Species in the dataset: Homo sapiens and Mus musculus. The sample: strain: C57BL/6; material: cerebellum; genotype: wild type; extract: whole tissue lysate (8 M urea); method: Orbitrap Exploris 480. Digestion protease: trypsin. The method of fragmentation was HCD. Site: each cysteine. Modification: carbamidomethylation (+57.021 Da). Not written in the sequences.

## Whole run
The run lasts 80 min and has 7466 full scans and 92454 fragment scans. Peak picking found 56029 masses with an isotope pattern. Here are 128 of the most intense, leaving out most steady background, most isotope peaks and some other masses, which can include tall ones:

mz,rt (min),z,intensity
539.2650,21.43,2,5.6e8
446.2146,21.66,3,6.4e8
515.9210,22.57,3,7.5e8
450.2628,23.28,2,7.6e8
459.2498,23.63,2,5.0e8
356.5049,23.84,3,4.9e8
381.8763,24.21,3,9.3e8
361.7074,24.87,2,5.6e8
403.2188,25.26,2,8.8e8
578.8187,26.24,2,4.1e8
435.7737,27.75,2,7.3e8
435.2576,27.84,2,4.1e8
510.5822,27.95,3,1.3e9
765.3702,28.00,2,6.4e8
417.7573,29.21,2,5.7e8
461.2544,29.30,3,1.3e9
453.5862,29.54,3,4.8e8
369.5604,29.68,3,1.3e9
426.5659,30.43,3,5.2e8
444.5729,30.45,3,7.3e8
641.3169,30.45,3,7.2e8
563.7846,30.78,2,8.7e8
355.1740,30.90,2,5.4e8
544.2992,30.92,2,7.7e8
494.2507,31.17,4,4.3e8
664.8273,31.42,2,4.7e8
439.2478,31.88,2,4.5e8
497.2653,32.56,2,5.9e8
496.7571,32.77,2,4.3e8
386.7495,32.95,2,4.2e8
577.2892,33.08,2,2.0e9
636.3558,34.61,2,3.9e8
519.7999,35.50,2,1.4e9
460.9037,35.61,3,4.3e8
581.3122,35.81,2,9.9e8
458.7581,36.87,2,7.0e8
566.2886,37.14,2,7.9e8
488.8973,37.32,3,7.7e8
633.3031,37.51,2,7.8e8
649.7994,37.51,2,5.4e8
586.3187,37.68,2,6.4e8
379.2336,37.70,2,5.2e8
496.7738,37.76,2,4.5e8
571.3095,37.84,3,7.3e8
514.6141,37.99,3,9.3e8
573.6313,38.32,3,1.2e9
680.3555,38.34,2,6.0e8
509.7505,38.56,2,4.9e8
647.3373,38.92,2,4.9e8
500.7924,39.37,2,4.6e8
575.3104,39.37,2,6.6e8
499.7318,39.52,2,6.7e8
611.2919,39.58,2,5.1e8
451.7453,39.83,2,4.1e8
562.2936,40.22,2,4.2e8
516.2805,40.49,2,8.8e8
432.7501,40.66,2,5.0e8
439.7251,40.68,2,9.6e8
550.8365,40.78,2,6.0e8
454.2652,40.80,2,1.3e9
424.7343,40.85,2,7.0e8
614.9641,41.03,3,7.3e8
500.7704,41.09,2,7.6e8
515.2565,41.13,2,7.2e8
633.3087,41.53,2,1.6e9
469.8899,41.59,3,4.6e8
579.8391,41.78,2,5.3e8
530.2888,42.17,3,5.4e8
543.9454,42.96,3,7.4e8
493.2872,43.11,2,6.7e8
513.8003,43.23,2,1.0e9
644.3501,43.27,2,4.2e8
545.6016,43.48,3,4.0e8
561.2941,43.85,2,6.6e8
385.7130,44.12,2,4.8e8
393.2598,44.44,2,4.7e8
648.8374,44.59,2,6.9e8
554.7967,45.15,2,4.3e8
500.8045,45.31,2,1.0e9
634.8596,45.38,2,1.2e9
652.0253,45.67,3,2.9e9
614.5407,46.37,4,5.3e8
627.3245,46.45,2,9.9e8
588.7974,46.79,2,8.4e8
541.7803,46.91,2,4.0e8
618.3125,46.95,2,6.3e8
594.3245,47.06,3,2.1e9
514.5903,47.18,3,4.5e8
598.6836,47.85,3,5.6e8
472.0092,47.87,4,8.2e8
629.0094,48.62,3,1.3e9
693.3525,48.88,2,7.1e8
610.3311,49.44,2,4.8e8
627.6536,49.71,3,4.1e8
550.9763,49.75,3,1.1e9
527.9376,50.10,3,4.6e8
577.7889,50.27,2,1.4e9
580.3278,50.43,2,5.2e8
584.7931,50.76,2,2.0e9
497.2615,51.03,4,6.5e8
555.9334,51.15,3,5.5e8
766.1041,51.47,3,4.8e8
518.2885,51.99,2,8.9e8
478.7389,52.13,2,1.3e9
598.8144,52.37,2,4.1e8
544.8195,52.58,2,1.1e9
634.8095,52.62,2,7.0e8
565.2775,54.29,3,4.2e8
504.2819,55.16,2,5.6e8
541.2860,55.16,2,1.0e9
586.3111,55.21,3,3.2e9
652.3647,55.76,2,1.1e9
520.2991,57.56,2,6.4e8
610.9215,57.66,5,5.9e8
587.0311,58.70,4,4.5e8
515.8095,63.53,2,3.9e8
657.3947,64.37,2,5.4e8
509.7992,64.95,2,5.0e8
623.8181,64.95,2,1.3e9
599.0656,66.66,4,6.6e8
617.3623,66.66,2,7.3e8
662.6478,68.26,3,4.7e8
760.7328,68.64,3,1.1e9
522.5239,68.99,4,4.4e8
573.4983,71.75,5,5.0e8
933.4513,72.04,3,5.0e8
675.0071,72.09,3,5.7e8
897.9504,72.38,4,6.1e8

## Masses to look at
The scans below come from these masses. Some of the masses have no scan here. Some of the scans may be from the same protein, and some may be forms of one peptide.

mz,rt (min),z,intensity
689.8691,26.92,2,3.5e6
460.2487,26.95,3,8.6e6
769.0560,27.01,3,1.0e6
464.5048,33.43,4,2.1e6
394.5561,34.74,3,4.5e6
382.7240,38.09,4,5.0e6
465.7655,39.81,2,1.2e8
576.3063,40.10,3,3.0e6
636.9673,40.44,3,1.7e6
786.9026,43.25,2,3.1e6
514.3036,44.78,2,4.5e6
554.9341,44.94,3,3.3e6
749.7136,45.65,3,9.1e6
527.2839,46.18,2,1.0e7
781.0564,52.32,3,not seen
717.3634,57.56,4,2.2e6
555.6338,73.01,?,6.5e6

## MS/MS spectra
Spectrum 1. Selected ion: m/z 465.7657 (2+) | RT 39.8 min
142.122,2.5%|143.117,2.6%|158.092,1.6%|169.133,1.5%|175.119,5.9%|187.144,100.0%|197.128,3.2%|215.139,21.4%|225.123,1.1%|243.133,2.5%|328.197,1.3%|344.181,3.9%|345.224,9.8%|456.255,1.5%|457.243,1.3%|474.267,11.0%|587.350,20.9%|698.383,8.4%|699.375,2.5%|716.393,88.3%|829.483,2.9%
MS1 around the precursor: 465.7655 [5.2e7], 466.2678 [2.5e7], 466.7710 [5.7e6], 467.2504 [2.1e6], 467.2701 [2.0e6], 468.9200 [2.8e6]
Top candidate: TIEIEGLR (high)
From: Alpha-internexin (Ina, P46660)
Peak labels: y1-NH3 = 158.09, y1 = 175.12, a2 = 187.14, b2-H2O = 197.13, b2 = 215.14, int. IE-H2O = 225.12, int. IE = 243.13, y3-NH3 = 328.20, b3 = 344.18, y3 = 345.22, y4-H2O = 456.26, y4-NH3 = 457.24, y4 = 474.27, y5 = 587.35, y6-H2O = 698.38, y6 = 716.39, y7 = 829.48

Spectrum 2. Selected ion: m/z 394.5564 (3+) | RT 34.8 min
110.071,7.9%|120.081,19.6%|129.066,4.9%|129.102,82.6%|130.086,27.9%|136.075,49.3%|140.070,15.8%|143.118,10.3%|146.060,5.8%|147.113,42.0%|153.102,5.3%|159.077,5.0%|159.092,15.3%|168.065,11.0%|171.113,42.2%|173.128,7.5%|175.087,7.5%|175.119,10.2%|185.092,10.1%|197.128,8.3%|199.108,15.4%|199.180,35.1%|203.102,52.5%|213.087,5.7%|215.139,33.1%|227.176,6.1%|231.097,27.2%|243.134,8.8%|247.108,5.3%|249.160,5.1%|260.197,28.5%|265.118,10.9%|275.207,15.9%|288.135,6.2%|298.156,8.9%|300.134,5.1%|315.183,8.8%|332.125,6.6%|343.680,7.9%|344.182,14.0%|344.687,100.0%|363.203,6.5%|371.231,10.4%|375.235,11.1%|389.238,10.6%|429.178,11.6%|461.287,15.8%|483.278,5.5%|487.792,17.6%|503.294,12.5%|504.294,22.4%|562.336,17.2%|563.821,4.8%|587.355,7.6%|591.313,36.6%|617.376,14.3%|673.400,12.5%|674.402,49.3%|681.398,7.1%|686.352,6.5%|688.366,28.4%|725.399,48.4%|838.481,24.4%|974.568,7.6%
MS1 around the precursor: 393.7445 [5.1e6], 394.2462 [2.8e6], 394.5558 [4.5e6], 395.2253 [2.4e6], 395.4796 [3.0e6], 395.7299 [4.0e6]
Top candidate: TEIIYTWKK (high)
From: Gamma-aminobutyric acid receptor subunit alpha-6 (Gabra6, P16305)
Peak labels: y1-H2O = 129.10, y1-NH3 = 130.09, Y immonium = 136.08, y1 = 147.11, W immonium = 159.09, a2 = 203.10, b2-H2O = 213.09, b2 = 231.10, y2 = 275.21, b3 = 344.18, y5^2 = 363.20, y3 = 461.29, y4 = 562.34, y5 = 725.40, y6 = 838.48

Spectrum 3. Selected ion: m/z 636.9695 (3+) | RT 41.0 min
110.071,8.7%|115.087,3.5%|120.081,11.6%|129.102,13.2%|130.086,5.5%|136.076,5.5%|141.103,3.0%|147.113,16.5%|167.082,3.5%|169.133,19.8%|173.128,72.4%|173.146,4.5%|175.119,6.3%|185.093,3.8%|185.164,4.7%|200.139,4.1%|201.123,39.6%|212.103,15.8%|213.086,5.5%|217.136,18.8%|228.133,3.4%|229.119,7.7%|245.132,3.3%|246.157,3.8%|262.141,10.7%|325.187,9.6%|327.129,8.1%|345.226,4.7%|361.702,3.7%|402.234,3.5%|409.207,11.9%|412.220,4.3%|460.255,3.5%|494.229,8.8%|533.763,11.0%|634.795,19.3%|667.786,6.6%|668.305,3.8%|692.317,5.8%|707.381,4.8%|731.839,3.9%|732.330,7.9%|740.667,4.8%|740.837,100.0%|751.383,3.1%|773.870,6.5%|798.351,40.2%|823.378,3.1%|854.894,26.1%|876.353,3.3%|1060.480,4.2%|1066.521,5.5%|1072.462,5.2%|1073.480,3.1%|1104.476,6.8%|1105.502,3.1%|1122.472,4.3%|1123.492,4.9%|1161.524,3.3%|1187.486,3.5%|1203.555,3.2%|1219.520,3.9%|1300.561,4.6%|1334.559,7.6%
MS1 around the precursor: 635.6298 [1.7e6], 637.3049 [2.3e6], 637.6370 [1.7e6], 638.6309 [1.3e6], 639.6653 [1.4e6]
Top candidate: SLIDPDSDSRNNSVFDK (high)
From: NEDD4-like E3 ubiquitin-protein ligase WWP1 (Wwp1, Q8BZZ3)
Peak labels: F immonium = 120.08, y1-H2O = 129.10, y1-NH3 = 130.09, y1 = 147.11, a2 = 173.13, int. DP-CO = 185.09, b2 = 201.12, int. DP = 213.09, int. ID = 229.12, y2 = 262.14, y3 = 409.21, y9^2 = 533.76, y11^2 = 634.80, y12^2 = 692.32, y13-H2O^2 = 731.84, y13-NH3^2 = 732.33, y13^2 = 740.84, y14^2 = 798.35, y7 = 823.38, y15^2 = 854.89, y9 = 1066.52

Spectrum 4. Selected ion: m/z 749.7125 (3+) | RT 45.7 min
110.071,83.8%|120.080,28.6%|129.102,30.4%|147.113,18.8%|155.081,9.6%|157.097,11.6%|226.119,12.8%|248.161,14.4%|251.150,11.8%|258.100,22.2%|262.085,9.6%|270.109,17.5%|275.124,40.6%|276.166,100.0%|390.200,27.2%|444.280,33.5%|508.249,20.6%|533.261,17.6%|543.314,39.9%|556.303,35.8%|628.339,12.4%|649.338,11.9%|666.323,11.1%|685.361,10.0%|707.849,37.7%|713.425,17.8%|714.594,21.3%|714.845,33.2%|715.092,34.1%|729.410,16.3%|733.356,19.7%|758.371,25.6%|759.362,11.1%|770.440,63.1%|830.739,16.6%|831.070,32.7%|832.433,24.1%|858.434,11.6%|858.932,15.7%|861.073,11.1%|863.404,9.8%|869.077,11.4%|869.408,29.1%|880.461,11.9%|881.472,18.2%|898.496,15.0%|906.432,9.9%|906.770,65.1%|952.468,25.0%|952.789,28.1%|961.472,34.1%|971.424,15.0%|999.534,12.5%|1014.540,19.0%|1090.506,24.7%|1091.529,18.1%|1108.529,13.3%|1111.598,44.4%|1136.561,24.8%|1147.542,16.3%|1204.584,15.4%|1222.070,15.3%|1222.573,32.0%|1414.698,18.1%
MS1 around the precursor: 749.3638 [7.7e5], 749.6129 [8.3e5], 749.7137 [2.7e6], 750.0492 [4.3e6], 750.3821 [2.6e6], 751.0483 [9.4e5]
Top candidate: LHEQPQFQGAPGDLSVPAVEK (fairly high)
From: Regulating synaptic membrane exocytosis protein 2 (Rims2, Q9EQZ7)
Peak labels: H immonium = 110.07, F immonium = 120.08, y1-H2O = 129.10, y1 = 147.11, int. GAP = 226.12, b2 = 251.15, int. PGD = 270.11, b4 = 508.25, b9^2 = 533.26, y5 = 543.31, y11^2 = 556.30, y7 = 729.41, b6 = 733.36, b7-NH3 = 863.40, y10 = 1014.54, y11 = 1111.60, b10 = 1136.56

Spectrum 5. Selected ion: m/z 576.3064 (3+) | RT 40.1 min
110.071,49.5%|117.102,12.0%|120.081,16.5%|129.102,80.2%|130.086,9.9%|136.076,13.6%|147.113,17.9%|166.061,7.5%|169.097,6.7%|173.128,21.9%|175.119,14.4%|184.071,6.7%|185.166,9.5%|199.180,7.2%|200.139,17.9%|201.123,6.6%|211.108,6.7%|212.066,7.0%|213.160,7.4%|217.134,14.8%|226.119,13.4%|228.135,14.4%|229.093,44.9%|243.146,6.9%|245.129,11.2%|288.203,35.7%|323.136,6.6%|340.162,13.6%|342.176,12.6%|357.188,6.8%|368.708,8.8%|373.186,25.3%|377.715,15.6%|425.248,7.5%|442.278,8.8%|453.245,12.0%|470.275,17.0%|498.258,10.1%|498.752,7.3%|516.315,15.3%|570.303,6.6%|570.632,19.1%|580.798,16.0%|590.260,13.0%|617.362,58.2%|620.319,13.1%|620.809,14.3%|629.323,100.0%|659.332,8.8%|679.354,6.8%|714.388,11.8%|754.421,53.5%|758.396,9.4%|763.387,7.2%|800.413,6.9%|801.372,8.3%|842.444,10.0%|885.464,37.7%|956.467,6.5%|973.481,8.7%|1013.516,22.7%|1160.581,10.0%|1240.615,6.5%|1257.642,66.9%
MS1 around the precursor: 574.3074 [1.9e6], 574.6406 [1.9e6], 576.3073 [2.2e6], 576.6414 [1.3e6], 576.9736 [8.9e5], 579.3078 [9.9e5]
Top candidate: KNNIPFQMHTVELR (high)
From: Glutathione S-transferase theta-1 (Gstt1, Q64471)
Peak labels: H immonium = 110.07, F immonium = 120.08, int. TV-CO = 173.13, y1 = 175.12, int. NI-CO = 200.14, int. TV = 201.12, int. PF-CO = 217.13, b2-NH3 = 226.12, int. NI = 228.14, int. NN = 229.09, b2 = 243.15, int. PF = 245.13, y2 = 288.20, b3-NH3 = 340.16, int. NNI = 342.18, b3 = 357.19, y6-H2O^2 = 368.71, int. PFQ = 373.19, y6^2 = 377.72, a4 = 442.28, b4-NH3 = 453.25, b4 = 470.28, y8-H2O^2 = 498.26, y8-NH3^2 = 498.75, y4 = 516.32, prec-H2O^3 = 570.30, prec-NH3^3 = 570.63, y9^2 = 580.80, y5 = 617.36, y10-H2O^2 = 620.32, y10-NH3^2 = 620.81, y10^2 = 629.32, b6 = 714.39, y6 = 754.42, b7 = 842.44, y7 = 885.46, b8-NH3 = 956.47, b8 = 973.48, y8 = 1013.52, y9 = 1160.58, y10-NH3 = 1240.62, y10 = 1257.64

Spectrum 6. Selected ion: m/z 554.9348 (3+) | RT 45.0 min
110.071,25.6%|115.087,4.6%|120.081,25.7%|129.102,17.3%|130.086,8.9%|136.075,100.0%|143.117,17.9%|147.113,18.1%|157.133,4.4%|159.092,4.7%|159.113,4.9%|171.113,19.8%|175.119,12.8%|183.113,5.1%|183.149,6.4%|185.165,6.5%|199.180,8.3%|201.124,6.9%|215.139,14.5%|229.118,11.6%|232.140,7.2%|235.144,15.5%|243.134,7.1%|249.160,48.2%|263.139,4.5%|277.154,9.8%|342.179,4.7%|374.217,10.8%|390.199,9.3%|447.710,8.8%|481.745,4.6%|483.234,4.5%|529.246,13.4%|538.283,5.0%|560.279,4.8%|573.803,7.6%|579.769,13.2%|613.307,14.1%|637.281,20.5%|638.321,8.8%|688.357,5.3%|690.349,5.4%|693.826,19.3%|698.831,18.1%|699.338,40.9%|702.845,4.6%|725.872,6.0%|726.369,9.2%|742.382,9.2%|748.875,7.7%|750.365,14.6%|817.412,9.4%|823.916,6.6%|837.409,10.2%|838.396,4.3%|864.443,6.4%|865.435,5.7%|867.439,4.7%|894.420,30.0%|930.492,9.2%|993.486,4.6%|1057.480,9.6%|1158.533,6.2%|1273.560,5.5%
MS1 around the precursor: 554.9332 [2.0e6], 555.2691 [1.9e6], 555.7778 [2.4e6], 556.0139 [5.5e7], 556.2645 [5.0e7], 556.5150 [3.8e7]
Top candidate: YIIDTYGSHGAFYR (high)
From: Glycoprotein endo-alpha-1,2-mannosidase-like protein (Maneal, Q6P1J0)
Peak labels: H immonium = 110.07, F immonium = 120.08, Y immonium = 136.08, y1 = 175.12, int. ID-CO = 201.12, int. ID = 229.12, a2 = 249.16, b2 = 277.15, y8^2 = 447.71, y9^2 = 529.25, y10^2 = 579.77, y5 = 613.31, y11^2 = 637.28, y12^2 = 693.83, y6 = 750.37, y7 = 837.41, y8 = 894.42, y9 = 1057.48, y10 = 1158.53, y11 = 1273.56

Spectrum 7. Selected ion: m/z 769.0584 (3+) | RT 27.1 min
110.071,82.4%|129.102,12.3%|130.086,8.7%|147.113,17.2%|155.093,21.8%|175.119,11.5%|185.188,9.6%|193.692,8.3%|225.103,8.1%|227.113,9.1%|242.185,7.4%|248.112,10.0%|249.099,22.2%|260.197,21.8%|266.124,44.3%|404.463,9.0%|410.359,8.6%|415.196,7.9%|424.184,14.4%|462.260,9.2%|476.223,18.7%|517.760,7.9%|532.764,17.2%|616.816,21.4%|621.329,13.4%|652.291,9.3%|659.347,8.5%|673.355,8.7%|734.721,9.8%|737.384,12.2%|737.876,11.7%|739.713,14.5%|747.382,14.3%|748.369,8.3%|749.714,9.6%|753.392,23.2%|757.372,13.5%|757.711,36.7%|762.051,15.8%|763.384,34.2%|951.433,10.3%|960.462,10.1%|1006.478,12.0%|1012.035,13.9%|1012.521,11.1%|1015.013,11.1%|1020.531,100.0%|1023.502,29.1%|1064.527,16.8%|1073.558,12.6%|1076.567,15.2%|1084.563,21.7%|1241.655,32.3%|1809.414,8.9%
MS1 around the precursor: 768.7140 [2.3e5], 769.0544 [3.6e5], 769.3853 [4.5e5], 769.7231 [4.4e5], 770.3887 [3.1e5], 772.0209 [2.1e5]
Top candidate: HQGGASRQELPALQQNQSDLK (high)
From: Actin cross-linking family 7 (Macf1, B1ARU4)
Peak labels: H immonium = 110.07, y1-H2O = 129.10, y1-NH3 = 130.09, y1 = 147.11, y2-H2O = 242.19, b2-H2O = 248.11, b2-NH3 = 249.10, y2 = 260.20, b2 = 266.12, y4 = 462.26, b9^2 = 476.22, b10^2 = 532.76, b12^2 = 616.82, y11^2 = 621.33, b13^2 = 673.36, b14^2 = 737.38, prec-NH3^3 = 763.38, b9 = 951.43, y8 = 960.46, y19^2 = 1020.53, b19^2 = 1023.50, b10 = 1064.53, y9 = 1073.56, y20^2 = 1084.56, y11 = 1241.66

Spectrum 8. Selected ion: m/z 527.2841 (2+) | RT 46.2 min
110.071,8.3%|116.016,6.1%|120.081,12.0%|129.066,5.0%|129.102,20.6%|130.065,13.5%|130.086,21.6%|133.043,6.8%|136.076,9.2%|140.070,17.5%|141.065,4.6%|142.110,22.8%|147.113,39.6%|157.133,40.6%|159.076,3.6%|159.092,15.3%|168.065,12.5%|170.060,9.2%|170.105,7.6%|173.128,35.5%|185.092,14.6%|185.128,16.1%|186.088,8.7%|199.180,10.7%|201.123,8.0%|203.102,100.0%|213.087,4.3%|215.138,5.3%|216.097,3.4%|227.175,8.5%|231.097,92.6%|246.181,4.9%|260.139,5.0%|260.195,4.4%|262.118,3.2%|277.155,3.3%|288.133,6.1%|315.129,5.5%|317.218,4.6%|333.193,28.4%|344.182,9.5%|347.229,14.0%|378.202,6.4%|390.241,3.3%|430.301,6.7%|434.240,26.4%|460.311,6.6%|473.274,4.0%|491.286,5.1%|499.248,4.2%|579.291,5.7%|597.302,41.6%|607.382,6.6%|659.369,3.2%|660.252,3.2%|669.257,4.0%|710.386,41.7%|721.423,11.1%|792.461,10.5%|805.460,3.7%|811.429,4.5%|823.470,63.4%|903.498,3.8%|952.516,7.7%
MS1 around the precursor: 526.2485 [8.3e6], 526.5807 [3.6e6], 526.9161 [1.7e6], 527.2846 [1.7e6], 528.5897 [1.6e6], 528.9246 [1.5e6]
Relative to scan 2, this peptide measures about 128.09 Da lighter. Recurring here: scan 2's b2, b3 and y1. Moved by the same mass: scan 2's y3 to 333.19 (y2 here), y4 to 434.24 (y3 here), y5 to 597.30 (y4 here), y6 to 710.39 (y5 here).
Top candidate: TEIIYTWK (high)
From: Gamma-aminobutyric acid receptor subunit alpha-6 (Gabra6, P16305)
Peak labels: y1-H2O = 129.10, y1-NH3 = 130.09, Y immonium = 136.08, y1 = 147.11, W immonium = 159.09, int. II-CO = 199.18, a2 = 203.10, b2-H2O = 213.09, int. II = 227.18, b2 = 231.10, int. TW-CO = 260.14, int. IY = 277.16, int. TW = 288.13, y2 = 333.19, b3 = 344.18, int. IYT = 378.20, int. IIY = 390.24, y3 = 434.24, int. IIYT = 491.29, y4-H2O = 579.29, y4 = 597.30, y5 = 710.39, y6-H2O = 805.46, y6 = 823.47, y7 = 952.52
Likely co-fragmented peptide: AIANECQANFISIK, charge 3, m/z 526.94; its peaks: b2 = 185.13, y2 = 260.20, y3 = 347.23, y4 = 460.31, b5 = 499.25, y5 = 607.38, y6 = 721.42, y7 = 792.46

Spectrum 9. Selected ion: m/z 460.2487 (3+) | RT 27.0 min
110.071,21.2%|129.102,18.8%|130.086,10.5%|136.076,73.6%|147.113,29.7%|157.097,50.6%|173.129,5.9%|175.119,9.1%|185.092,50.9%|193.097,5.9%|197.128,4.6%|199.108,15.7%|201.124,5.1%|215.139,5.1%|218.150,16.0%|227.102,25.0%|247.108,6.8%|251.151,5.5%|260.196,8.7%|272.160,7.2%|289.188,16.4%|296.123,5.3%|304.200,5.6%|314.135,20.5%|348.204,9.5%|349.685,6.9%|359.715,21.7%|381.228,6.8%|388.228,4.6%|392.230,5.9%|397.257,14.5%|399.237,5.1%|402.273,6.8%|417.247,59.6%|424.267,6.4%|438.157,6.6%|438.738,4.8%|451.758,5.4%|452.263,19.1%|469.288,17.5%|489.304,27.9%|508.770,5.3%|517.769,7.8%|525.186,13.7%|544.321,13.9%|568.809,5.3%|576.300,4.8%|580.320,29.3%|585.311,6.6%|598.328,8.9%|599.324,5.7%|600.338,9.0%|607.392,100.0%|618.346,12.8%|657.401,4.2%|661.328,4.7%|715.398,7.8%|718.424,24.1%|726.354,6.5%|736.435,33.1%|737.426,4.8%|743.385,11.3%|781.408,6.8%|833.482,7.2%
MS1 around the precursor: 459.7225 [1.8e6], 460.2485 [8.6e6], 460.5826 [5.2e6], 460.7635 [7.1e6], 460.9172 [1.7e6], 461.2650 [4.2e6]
Top candidate: EIRAQYESLAAK (high)
From: Alpha-internexin (Ina, P46660)
Peak labels: y1-H2O = 129.10, y1-NH3 = 130.09, Y immonium = 136.08, y1 = 147.11, y2-NH3 = 201.12, a2 = 215.14, y2 = 218.15, y3-NH3 = 272.16, y3 = 289.19, b3-H2O = 381.23, b3 = 399.24, y4 = 402.27, b4-H2O = 452.26, int. IRAQ = 469.29, y5 = 489.30, y10^2 = 568.81, b5-H2O = 580.32, b5 = 598.33, y6-H2O = 600.34, y6 = 618.35, b6-H2O = 743.39, y7 = 781.41

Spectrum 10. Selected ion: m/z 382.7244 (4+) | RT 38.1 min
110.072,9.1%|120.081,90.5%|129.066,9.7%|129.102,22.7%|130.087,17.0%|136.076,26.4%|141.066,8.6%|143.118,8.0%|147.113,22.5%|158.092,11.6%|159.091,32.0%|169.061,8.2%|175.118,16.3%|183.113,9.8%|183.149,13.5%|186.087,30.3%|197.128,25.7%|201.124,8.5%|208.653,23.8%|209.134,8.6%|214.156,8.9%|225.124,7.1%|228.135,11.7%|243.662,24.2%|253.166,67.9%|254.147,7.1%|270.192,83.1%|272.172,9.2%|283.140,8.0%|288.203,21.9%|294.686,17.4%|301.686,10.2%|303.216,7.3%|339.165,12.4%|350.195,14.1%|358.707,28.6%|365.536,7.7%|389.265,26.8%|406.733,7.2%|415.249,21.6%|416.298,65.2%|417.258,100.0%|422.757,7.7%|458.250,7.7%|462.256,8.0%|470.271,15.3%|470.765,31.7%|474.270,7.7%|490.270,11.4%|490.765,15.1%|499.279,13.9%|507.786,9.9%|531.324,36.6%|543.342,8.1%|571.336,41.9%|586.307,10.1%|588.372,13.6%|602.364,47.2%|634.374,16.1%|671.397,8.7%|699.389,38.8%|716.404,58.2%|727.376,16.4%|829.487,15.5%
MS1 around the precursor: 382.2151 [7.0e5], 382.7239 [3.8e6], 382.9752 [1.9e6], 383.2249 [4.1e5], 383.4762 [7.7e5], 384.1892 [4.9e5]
Top candidate: QLQARTIEIEGLR with an M+1 precursor (fairly high)
From: Alpha-internexin (Ina, P46660)
Peak labels: y1-NH3 = 158.09, y1 = 175.12, a2 = 214.16, b2-NH3 = 225.12, y2-H2O = 270.19, y2 = 288.20, y6-NH3^2 = 350.20, y6^2 = 358.71, y7-NH3^2 = 406.73, y7^2 = 415.25, b8-NH3^2 = 462.26, b8^2 = 470.77, y4 = 474.27, y11-H2O^2 = 634.37, y6 = 716.40, y7 = 829.49

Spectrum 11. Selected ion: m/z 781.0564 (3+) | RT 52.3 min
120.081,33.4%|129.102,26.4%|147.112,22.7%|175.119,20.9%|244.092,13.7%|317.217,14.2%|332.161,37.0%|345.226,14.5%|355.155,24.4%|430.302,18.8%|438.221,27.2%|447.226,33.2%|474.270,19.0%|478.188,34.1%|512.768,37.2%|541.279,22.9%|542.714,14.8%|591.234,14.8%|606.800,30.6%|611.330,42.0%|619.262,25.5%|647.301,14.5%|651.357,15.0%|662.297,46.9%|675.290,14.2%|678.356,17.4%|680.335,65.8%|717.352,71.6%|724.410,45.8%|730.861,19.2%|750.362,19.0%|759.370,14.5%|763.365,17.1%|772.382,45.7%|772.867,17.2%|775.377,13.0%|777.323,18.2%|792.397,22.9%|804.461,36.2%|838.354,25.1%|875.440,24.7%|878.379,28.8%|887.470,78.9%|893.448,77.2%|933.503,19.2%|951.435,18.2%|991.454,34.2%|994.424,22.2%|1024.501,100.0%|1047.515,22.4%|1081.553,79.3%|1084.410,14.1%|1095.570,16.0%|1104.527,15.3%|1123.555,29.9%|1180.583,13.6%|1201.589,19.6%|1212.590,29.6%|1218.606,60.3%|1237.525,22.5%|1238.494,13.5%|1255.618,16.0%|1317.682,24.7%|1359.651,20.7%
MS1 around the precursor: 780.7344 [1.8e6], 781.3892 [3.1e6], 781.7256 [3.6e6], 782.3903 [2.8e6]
Top candidate: RLTGSYNTMVGNNEGSMVLGLK (high)
From: Sorting and assembly machinery component 50 homolog (Samm50, Q8BGH2)
Peak labels: y1-H2O = 129.10, y1 = 147.11, y3 = 317.22, int. TMV = 332.16, y4 = 430.30, b8-H2O^2 = 438.22, b8^2 = 447.23, b6 = 678.36, b7 = 792.40, y8 = 804.46, b8-H2O = 875.44, b8 = 893.45, y9 = 933.50, b10 = 1123.56, b11 = 1180.58, y12-NH3 = 1201.59, y12 = 1218.61, y13 = 1317.68

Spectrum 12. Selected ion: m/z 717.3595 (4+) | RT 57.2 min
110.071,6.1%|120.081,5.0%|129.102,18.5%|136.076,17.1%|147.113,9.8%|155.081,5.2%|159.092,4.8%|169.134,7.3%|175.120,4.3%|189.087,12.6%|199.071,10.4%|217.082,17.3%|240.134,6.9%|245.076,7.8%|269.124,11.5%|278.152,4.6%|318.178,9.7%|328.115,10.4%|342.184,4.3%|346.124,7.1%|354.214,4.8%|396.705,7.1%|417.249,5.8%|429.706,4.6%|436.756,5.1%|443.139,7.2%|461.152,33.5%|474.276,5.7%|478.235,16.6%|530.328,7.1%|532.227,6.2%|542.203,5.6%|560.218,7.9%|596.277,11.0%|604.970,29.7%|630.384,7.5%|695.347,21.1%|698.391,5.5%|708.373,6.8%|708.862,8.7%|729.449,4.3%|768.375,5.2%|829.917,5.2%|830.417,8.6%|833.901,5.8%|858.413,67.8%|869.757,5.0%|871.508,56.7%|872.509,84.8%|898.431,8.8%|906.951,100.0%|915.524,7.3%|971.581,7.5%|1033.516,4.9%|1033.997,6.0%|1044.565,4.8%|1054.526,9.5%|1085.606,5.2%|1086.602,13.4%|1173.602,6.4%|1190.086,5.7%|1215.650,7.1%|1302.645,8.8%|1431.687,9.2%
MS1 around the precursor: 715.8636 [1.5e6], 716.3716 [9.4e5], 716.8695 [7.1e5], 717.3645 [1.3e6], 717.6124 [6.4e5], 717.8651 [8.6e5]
Top candidate: SNASHVVYPVPGNLEEEEWVRPVMK (high)
From: SWI/SNF complex subunit SMARCC2 (Smarcc2, Q6PDG5)
Peak labels: H immonium = 110.07, y1-H2O = 129.10, Y immonium = 136.08, y1 = 147.11, int. PG = 155.08, W immonium = 159.09, int. PGN = 269.12, y2 = 278.15, b8^2 = 429.71, y4 = 474.28, b9^2 = 478.24, b6 = 596.28, y15^3 = 604.97, y5 = 630.38, b7 = 695.35, y6 = 729.45, y13^2 = 829.92, a8 = 830.42, b8 = 858.41, y15-NH3^2 = 898.43, y15^2 = 906.95, y7 = 915.52, y8 = 1044.57, b10 = 1054.53, y9 = 1173.60, y10 = 1302.65, y11 = 1431.69
Likely co-fragmented peptide: DTEDVPMILVGNK, charge 2, m/z 715.87; its peaks: b2 = 217.08, y3 = 318.18, b3 = 346.12, b4 = 461.15, y5 = 530.33, b5 = 560.22, y8 = 871.51, y10 = 1085.61

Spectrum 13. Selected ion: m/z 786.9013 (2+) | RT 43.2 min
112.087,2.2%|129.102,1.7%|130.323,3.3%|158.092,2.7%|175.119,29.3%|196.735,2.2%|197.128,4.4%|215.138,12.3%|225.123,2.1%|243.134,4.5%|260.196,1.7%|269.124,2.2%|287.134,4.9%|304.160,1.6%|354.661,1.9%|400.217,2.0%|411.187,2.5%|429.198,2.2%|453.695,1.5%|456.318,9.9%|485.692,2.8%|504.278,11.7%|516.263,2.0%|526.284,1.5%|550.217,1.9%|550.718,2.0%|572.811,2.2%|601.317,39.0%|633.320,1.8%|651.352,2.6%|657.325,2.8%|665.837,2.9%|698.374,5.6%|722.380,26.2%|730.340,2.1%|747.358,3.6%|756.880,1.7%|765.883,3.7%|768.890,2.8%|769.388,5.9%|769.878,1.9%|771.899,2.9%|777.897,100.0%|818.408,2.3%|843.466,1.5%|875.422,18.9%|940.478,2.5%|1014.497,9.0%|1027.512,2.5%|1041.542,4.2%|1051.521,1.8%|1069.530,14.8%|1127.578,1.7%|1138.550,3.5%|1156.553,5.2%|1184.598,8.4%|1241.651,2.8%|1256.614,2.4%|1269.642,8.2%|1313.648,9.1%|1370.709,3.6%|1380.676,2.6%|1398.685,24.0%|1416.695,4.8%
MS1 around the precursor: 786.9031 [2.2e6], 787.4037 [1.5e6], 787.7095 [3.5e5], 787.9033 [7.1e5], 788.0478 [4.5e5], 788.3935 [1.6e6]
Top candidate: EIEGLRGANESLER (high)
From: Alpha-internexin (Ina, P46660)
Peak labels: R-NH3 immonium = 112.09, y1-NH3 = 158.09, y1 = 175.12, a2 = 215.14, b2-H2O = 225.12, b2 = 243.13, y2-NH3 = 287.13, y2 = 304.16, y3-NH3 = 400.22, b4-H2O = 411.19, b4 = 429.20, y4 = 504.28, y9^2 = 516.26, y10^2 = 572.81, y11^2 = 601.32, y5 = 633.32, y12-NH3^2 = 657.33, y12^2 = 665.84, b6 = 698.37, y13^2 = 722.38, y6-NH3 = 730.34, y6 = 747.36, prec-H2O^2 = 777.90, y7 = 818.41, y8 = 875.42, b9 = 940.48, y9-NH3 = 1014.50, b10-H2O = 1051.52, b10 = 1069.53, y10-NH3 = 1127.58, b11-H2O = 1138.55, b11 = 1156.55, y11-NH3 = 1184.60, a12 = 1241.65, b12 = 1269.64, y12-NH3 = 1313.65, b13-H2O = 1380.68, b13 = 1398.69

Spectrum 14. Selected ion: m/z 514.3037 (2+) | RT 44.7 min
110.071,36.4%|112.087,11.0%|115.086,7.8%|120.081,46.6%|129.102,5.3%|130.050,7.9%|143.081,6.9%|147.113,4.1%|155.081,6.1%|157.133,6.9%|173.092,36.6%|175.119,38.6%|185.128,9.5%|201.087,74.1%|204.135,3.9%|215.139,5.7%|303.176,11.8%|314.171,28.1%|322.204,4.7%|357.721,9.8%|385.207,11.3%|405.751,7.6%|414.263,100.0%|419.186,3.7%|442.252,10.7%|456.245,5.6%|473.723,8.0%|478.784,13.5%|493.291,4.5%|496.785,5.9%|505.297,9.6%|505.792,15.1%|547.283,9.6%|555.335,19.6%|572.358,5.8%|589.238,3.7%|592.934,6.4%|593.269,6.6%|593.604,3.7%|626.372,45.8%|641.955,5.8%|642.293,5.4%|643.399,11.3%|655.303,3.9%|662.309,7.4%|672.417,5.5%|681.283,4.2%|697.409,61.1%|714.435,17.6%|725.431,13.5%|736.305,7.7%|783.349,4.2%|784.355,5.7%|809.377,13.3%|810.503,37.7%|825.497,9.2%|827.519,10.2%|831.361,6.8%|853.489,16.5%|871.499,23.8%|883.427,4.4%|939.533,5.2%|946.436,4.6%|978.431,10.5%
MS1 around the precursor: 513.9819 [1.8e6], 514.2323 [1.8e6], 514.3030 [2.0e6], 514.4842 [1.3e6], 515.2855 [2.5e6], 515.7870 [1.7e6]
Top candidate: AELAALRQR (high)
From: Alpha-internexin (Ina, P46660)
Peak labels: R-NH3 immonium = 112.09, int. AA-CO = 115.09, int. AA = 143.08, int. LA-CO = 157.13, a2 = 173.09, y1 = 175.12, int. LA = 185.13, b2 = 201.09, y2 = 303.18, b3 = 314.17, y5^2 = 322.20, y6^2 = 357.72, b4 = 385.21, y7-NH3^2 = 405.75, y7^2 = 414.26, y3-NH3 = 442.25, b5 = 456.25, y8^2 = 478.78, prec-H2O^2 = 505.30, prec-NH3^2 = 505.79, y4-NH3 = 555.34, y4 = 572.36, y5-NH3 = 626.37, y5 = 643.40, y6-NH3 = 697.41, y6 = 714.44, b7 = 725.43, a8 = 825.50, y7 = 827.52, b8 = 853.49, y8-NH3 = 939.53

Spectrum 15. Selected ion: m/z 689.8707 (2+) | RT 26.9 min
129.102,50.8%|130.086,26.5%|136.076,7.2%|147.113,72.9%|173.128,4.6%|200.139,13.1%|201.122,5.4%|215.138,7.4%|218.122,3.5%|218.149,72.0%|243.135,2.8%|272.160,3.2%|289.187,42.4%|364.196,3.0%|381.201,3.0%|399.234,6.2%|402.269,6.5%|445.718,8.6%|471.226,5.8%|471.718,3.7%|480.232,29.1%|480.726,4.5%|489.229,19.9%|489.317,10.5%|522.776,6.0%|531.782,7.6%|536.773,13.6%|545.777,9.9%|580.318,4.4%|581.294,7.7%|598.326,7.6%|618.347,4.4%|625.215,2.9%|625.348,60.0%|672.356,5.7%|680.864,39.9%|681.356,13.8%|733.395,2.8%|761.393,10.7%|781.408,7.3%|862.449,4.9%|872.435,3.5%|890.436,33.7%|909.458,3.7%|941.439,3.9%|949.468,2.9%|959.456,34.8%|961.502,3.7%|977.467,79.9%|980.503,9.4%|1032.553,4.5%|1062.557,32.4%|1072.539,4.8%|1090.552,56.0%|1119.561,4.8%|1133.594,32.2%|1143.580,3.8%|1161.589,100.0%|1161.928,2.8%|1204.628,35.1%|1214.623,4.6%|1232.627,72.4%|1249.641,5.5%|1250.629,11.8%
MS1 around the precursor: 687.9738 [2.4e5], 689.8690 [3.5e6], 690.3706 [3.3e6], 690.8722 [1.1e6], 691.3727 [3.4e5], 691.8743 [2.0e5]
Same neutral mass as scan 9, at another charge and at about the same time. Recurring here: scan 9's b3, b5, y1, y2, y3, y4, y6 and y7.
Top candidate: EIRAQYESLAAK (high)
From: Alpha-internexin (Ina, P46660)
Peak labels: y1-H2O = 129.10, y1-NH3 = 130.09, Y immonium = 136.08, y1 = 147.11, y2-H2O = 200.14, y2-NH3 = 201.12, a2 = 215.14, y2 = 218.15, b2 = 243.14, y3-NH3 = 272.16, y3 = 289.19, b6^2 = 381.20, b3 = 399.23, y4 = 402.27, b7^2 = 445.72, b8-H2O^2 = 480.23, b8-NH3^2 = 480.73, b9-H2O^2 = 536.77, b9^2 = 545.78, b5-H2O = 580.32, b10^2 = 581.29, b5 = 598.33, y6 = 618.35, y11^2 = 625.35, prec-H2O^2 = 680.86, prec-NH3^2 = 681.36, a6 = 733.40, b6 = 761.39, y7 = 781.41, b7 = 890.44, y8 = 909.46, a8 = 949.47, b8-H2O = 959.46, b8 = 977.47, y9 = 980.50, a9 = 1062.56, b9-H2O = 1072.54, b9 = 1090.55, a10 = 1133.59, b10-H2O = 1143.58, b10 = 1161.59, a11 = 1204.63, b11-H2O = 1214.62, b11 = 1232.63

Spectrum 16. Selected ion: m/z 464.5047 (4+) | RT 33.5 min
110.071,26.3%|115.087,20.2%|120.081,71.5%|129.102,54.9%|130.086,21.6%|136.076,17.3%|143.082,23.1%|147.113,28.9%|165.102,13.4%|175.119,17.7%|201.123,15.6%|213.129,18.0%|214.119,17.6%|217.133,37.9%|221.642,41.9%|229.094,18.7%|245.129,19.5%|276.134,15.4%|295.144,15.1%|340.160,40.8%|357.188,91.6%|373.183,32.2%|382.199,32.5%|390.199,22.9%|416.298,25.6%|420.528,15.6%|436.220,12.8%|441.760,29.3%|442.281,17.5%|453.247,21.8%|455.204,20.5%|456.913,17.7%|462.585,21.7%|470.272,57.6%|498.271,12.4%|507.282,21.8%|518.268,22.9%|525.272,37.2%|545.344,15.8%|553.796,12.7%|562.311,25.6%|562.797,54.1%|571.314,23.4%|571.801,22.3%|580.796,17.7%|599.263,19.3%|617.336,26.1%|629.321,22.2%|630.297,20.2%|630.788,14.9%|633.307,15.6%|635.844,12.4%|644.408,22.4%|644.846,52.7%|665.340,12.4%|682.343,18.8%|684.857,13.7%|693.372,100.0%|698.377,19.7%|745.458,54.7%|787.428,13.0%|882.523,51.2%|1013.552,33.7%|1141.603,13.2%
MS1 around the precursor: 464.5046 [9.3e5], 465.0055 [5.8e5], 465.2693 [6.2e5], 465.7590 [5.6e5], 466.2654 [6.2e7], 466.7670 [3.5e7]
Against scan 5, this peptide measures about 128.09 Da heavier. Shared peaks include scan 5's b3 and b4. Shifted by that mass, divided by the ion's charge: scan 5's y2 to 416.30 (y3 here), y4 to 644.41 (y5 here), y5 to 745.46 (y6 here), y6 to 882.52 (y7 here), y6^2 to 441.76 (y7^2 here).
Top candidate: KNNIPFQMHTVELRK (high)
From: Glutathione S-transferase theta-1 (Gstt1, Q64471)
Peak labels: H immonium = 110.07, F immonium = 120.08, y1-H2O = 129.10, y1-NH3 = 130.09, y1 = 147.11, int. TV = 201.12, int. PF-CO = 217.13, int. NN = 229.09, int. PF = 245.13, int. FQ = 276.13, b3-NH3 = 340.16, b3 = 357.19, y3 = 416.30, y7^2 = 441.76, a4 = 442.28, b4-NH3 = 453.25, y11^3 = 462.59, b4 = 470.27, y8-H2O^2 = 498.27, y8^2 = 507.28, b13^3 = 518.27, y4 = 545.34, y9-H2O^2 = 562.31, y9-NH3^2 = 562.80, y9^2 = 571.31, y10-H2O^2 = 635.84, y5 = 644.41, y10^2 = 644.85, y11-NH3^2 = 684.86, y11^2 = 693.37, y6 = 745.46, y7 = 882.52, y8 = 1013.55, y9 = 1141.60

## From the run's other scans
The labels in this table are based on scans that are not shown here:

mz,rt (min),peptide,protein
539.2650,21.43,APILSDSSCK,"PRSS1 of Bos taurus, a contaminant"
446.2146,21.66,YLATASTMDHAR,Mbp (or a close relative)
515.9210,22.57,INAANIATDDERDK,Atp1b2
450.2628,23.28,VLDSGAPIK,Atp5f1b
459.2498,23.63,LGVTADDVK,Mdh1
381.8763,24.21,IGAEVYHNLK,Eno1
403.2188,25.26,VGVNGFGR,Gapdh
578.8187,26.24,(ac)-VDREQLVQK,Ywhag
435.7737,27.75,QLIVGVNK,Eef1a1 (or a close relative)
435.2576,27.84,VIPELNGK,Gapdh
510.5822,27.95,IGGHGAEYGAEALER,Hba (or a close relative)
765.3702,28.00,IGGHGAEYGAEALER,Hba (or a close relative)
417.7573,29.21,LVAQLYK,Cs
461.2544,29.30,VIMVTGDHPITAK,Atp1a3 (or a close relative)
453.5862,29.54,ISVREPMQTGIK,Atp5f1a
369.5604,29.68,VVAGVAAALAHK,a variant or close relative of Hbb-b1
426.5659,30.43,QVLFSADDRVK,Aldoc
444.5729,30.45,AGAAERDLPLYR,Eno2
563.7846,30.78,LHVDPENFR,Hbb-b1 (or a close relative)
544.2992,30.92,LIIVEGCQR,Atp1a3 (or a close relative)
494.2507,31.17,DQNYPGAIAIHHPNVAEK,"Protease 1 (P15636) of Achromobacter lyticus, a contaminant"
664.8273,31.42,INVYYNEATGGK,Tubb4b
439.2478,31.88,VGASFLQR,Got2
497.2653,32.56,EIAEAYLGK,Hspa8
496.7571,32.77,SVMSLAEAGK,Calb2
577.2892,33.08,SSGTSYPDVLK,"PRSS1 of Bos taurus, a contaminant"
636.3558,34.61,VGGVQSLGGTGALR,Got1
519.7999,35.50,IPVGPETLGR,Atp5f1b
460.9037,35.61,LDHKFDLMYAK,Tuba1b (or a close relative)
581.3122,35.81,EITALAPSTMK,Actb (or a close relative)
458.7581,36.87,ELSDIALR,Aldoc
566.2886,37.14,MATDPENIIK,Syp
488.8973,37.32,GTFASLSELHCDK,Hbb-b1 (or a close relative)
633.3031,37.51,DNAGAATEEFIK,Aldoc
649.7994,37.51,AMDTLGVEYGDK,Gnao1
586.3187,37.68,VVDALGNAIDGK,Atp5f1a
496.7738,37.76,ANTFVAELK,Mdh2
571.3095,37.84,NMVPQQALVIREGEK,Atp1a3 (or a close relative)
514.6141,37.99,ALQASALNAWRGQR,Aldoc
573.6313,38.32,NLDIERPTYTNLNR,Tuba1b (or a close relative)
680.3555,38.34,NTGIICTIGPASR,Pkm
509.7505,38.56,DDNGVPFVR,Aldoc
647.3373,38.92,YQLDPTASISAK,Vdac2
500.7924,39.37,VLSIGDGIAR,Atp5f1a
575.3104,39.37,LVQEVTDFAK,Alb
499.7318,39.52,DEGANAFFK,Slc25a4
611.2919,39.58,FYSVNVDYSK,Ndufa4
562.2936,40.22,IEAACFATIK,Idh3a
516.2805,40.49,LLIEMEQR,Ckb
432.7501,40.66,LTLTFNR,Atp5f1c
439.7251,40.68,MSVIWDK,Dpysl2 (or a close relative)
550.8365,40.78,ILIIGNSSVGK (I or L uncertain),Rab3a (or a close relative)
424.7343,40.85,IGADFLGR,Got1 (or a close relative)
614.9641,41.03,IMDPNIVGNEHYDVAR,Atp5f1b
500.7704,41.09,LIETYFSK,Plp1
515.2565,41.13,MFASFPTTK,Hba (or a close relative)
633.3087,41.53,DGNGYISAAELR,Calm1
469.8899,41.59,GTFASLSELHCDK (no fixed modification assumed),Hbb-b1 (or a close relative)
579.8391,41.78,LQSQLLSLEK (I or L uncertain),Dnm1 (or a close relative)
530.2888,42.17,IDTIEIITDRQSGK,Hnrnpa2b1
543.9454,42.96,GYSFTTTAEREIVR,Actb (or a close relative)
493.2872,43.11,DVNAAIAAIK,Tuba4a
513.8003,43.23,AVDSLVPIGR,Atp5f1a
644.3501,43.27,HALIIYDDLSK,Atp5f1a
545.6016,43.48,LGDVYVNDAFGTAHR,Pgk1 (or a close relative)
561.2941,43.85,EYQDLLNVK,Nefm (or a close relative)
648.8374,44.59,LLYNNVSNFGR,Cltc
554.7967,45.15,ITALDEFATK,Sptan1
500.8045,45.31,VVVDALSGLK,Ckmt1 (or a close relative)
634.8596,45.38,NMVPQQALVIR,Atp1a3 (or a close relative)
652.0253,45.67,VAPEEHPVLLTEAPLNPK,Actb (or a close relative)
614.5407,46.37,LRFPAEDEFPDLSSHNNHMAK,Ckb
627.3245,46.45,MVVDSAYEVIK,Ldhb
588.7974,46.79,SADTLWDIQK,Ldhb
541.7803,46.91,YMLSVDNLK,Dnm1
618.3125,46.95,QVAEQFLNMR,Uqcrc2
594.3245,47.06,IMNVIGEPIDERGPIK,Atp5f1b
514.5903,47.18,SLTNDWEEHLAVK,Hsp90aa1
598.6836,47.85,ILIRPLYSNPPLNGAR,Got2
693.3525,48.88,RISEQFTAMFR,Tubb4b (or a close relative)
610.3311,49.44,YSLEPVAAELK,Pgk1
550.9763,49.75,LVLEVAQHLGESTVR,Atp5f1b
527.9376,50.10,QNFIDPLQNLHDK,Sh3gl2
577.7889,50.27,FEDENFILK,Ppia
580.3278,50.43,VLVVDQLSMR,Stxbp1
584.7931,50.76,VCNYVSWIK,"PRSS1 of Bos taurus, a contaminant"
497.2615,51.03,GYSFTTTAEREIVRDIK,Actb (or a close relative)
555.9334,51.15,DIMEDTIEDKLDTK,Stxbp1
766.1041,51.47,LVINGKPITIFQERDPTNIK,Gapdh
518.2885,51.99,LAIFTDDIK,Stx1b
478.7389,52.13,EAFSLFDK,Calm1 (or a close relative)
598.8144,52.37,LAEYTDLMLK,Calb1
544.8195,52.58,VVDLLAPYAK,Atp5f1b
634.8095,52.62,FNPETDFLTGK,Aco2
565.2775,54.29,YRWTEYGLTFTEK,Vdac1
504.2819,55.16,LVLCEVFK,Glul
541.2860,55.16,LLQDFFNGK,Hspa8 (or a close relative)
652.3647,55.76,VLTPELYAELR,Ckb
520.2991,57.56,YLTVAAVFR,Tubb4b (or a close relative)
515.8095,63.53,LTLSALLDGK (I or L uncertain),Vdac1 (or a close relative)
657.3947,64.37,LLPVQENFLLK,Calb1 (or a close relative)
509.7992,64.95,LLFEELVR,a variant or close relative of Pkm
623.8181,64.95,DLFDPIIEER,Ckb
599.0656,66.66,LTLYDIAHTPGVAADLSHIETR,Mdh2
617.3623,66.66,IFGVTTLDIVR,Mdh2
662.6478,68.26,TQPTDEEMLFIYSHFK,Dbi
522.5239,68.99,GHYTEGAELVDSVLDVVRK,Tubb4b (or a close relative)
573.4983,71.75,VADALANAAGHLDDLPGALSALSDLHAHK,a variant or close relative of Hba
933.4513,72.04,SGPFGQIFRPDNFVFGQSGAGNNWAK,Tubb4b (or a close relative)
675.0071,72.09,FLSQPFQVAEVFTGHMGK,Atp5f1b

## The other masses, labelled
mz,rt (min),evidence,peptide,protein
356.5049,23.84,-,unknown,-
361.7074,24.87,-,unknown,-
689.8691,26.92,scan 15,EIRAQYESLAAK,Ina
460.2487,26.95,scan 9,EIRAQYESLAAK,Ina
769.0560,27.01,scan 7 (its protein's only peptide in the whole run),HQGGASRQELPALQQNQSDLK,Macf1 (rests on one peptide)
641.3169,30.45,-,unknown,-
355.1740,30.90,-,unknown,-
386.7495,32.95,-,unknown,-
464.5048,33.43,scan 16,KNNIPFQMHTVELRK,Gstt1
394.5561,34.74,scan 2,TEIIYTWKK,Gabra6
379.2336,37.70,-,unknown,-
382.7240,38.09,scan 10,QLQARTIEIEGLR with an M+1 precursor,Ina
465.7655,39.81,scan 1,TIEIEGLR,Ina
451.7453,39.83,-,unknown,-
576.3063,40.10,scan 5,KNNIPFQMHTVELR,Gstt1
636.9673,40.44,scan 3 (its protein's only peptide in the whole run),SLIDPDSDSRNNSVFDK,Wwp1 (rests on one peptide)
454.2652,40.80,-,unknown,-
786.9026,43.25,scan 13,EIEGLRGANESLER,Ina
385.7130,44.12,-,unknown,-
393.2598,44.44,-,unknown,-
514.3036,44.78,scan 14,AELAALRQR,Ina
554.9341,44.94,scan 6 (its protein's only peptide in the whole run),YIIDTYGSHGAFYR,Maneal (rests on one peptide)
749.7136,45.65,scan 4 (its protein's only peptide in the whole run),LHEQPQFQGAPGDLSVPAVEK,Rims2 (rests on one peptide)
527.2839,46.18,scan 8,TEIIYTWK,Gabra6
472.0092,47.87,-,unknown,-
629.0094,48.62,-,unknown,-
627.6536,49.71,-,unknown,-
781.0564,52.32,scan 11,RLTGSYNTMVGNNEGSMVLGLK,Samm50
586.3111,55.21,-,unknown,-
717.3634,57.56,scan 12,SNASHVVYPVPGNLEEEEWVRPVMK,Smarcc2
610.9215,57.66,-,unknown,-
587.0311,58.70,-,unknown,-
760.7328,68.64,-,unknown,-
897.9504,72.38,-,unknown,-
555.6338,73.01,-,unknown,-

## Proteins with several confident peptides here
- Scans 1, 9, 10, 13, 14 and 15: 5 peptides of Alpha-internexin (Ina, P46660). These scans cover residues 124-132, 267-278 and 318-338 of its 501 residues.
- Scans 2 and 8: 2 peptides of Gamma-aminobutyric acid receptor subunit alpha-6 (Gabra6, P16305). These scans cover residues 182-190 of its 453 residues.
- Scans 5 and 16: 2 peptides of Glutathione S-transferase theta-1 (Gstt1, Q64471). These scans cover residues 23-37 of its 240 residues.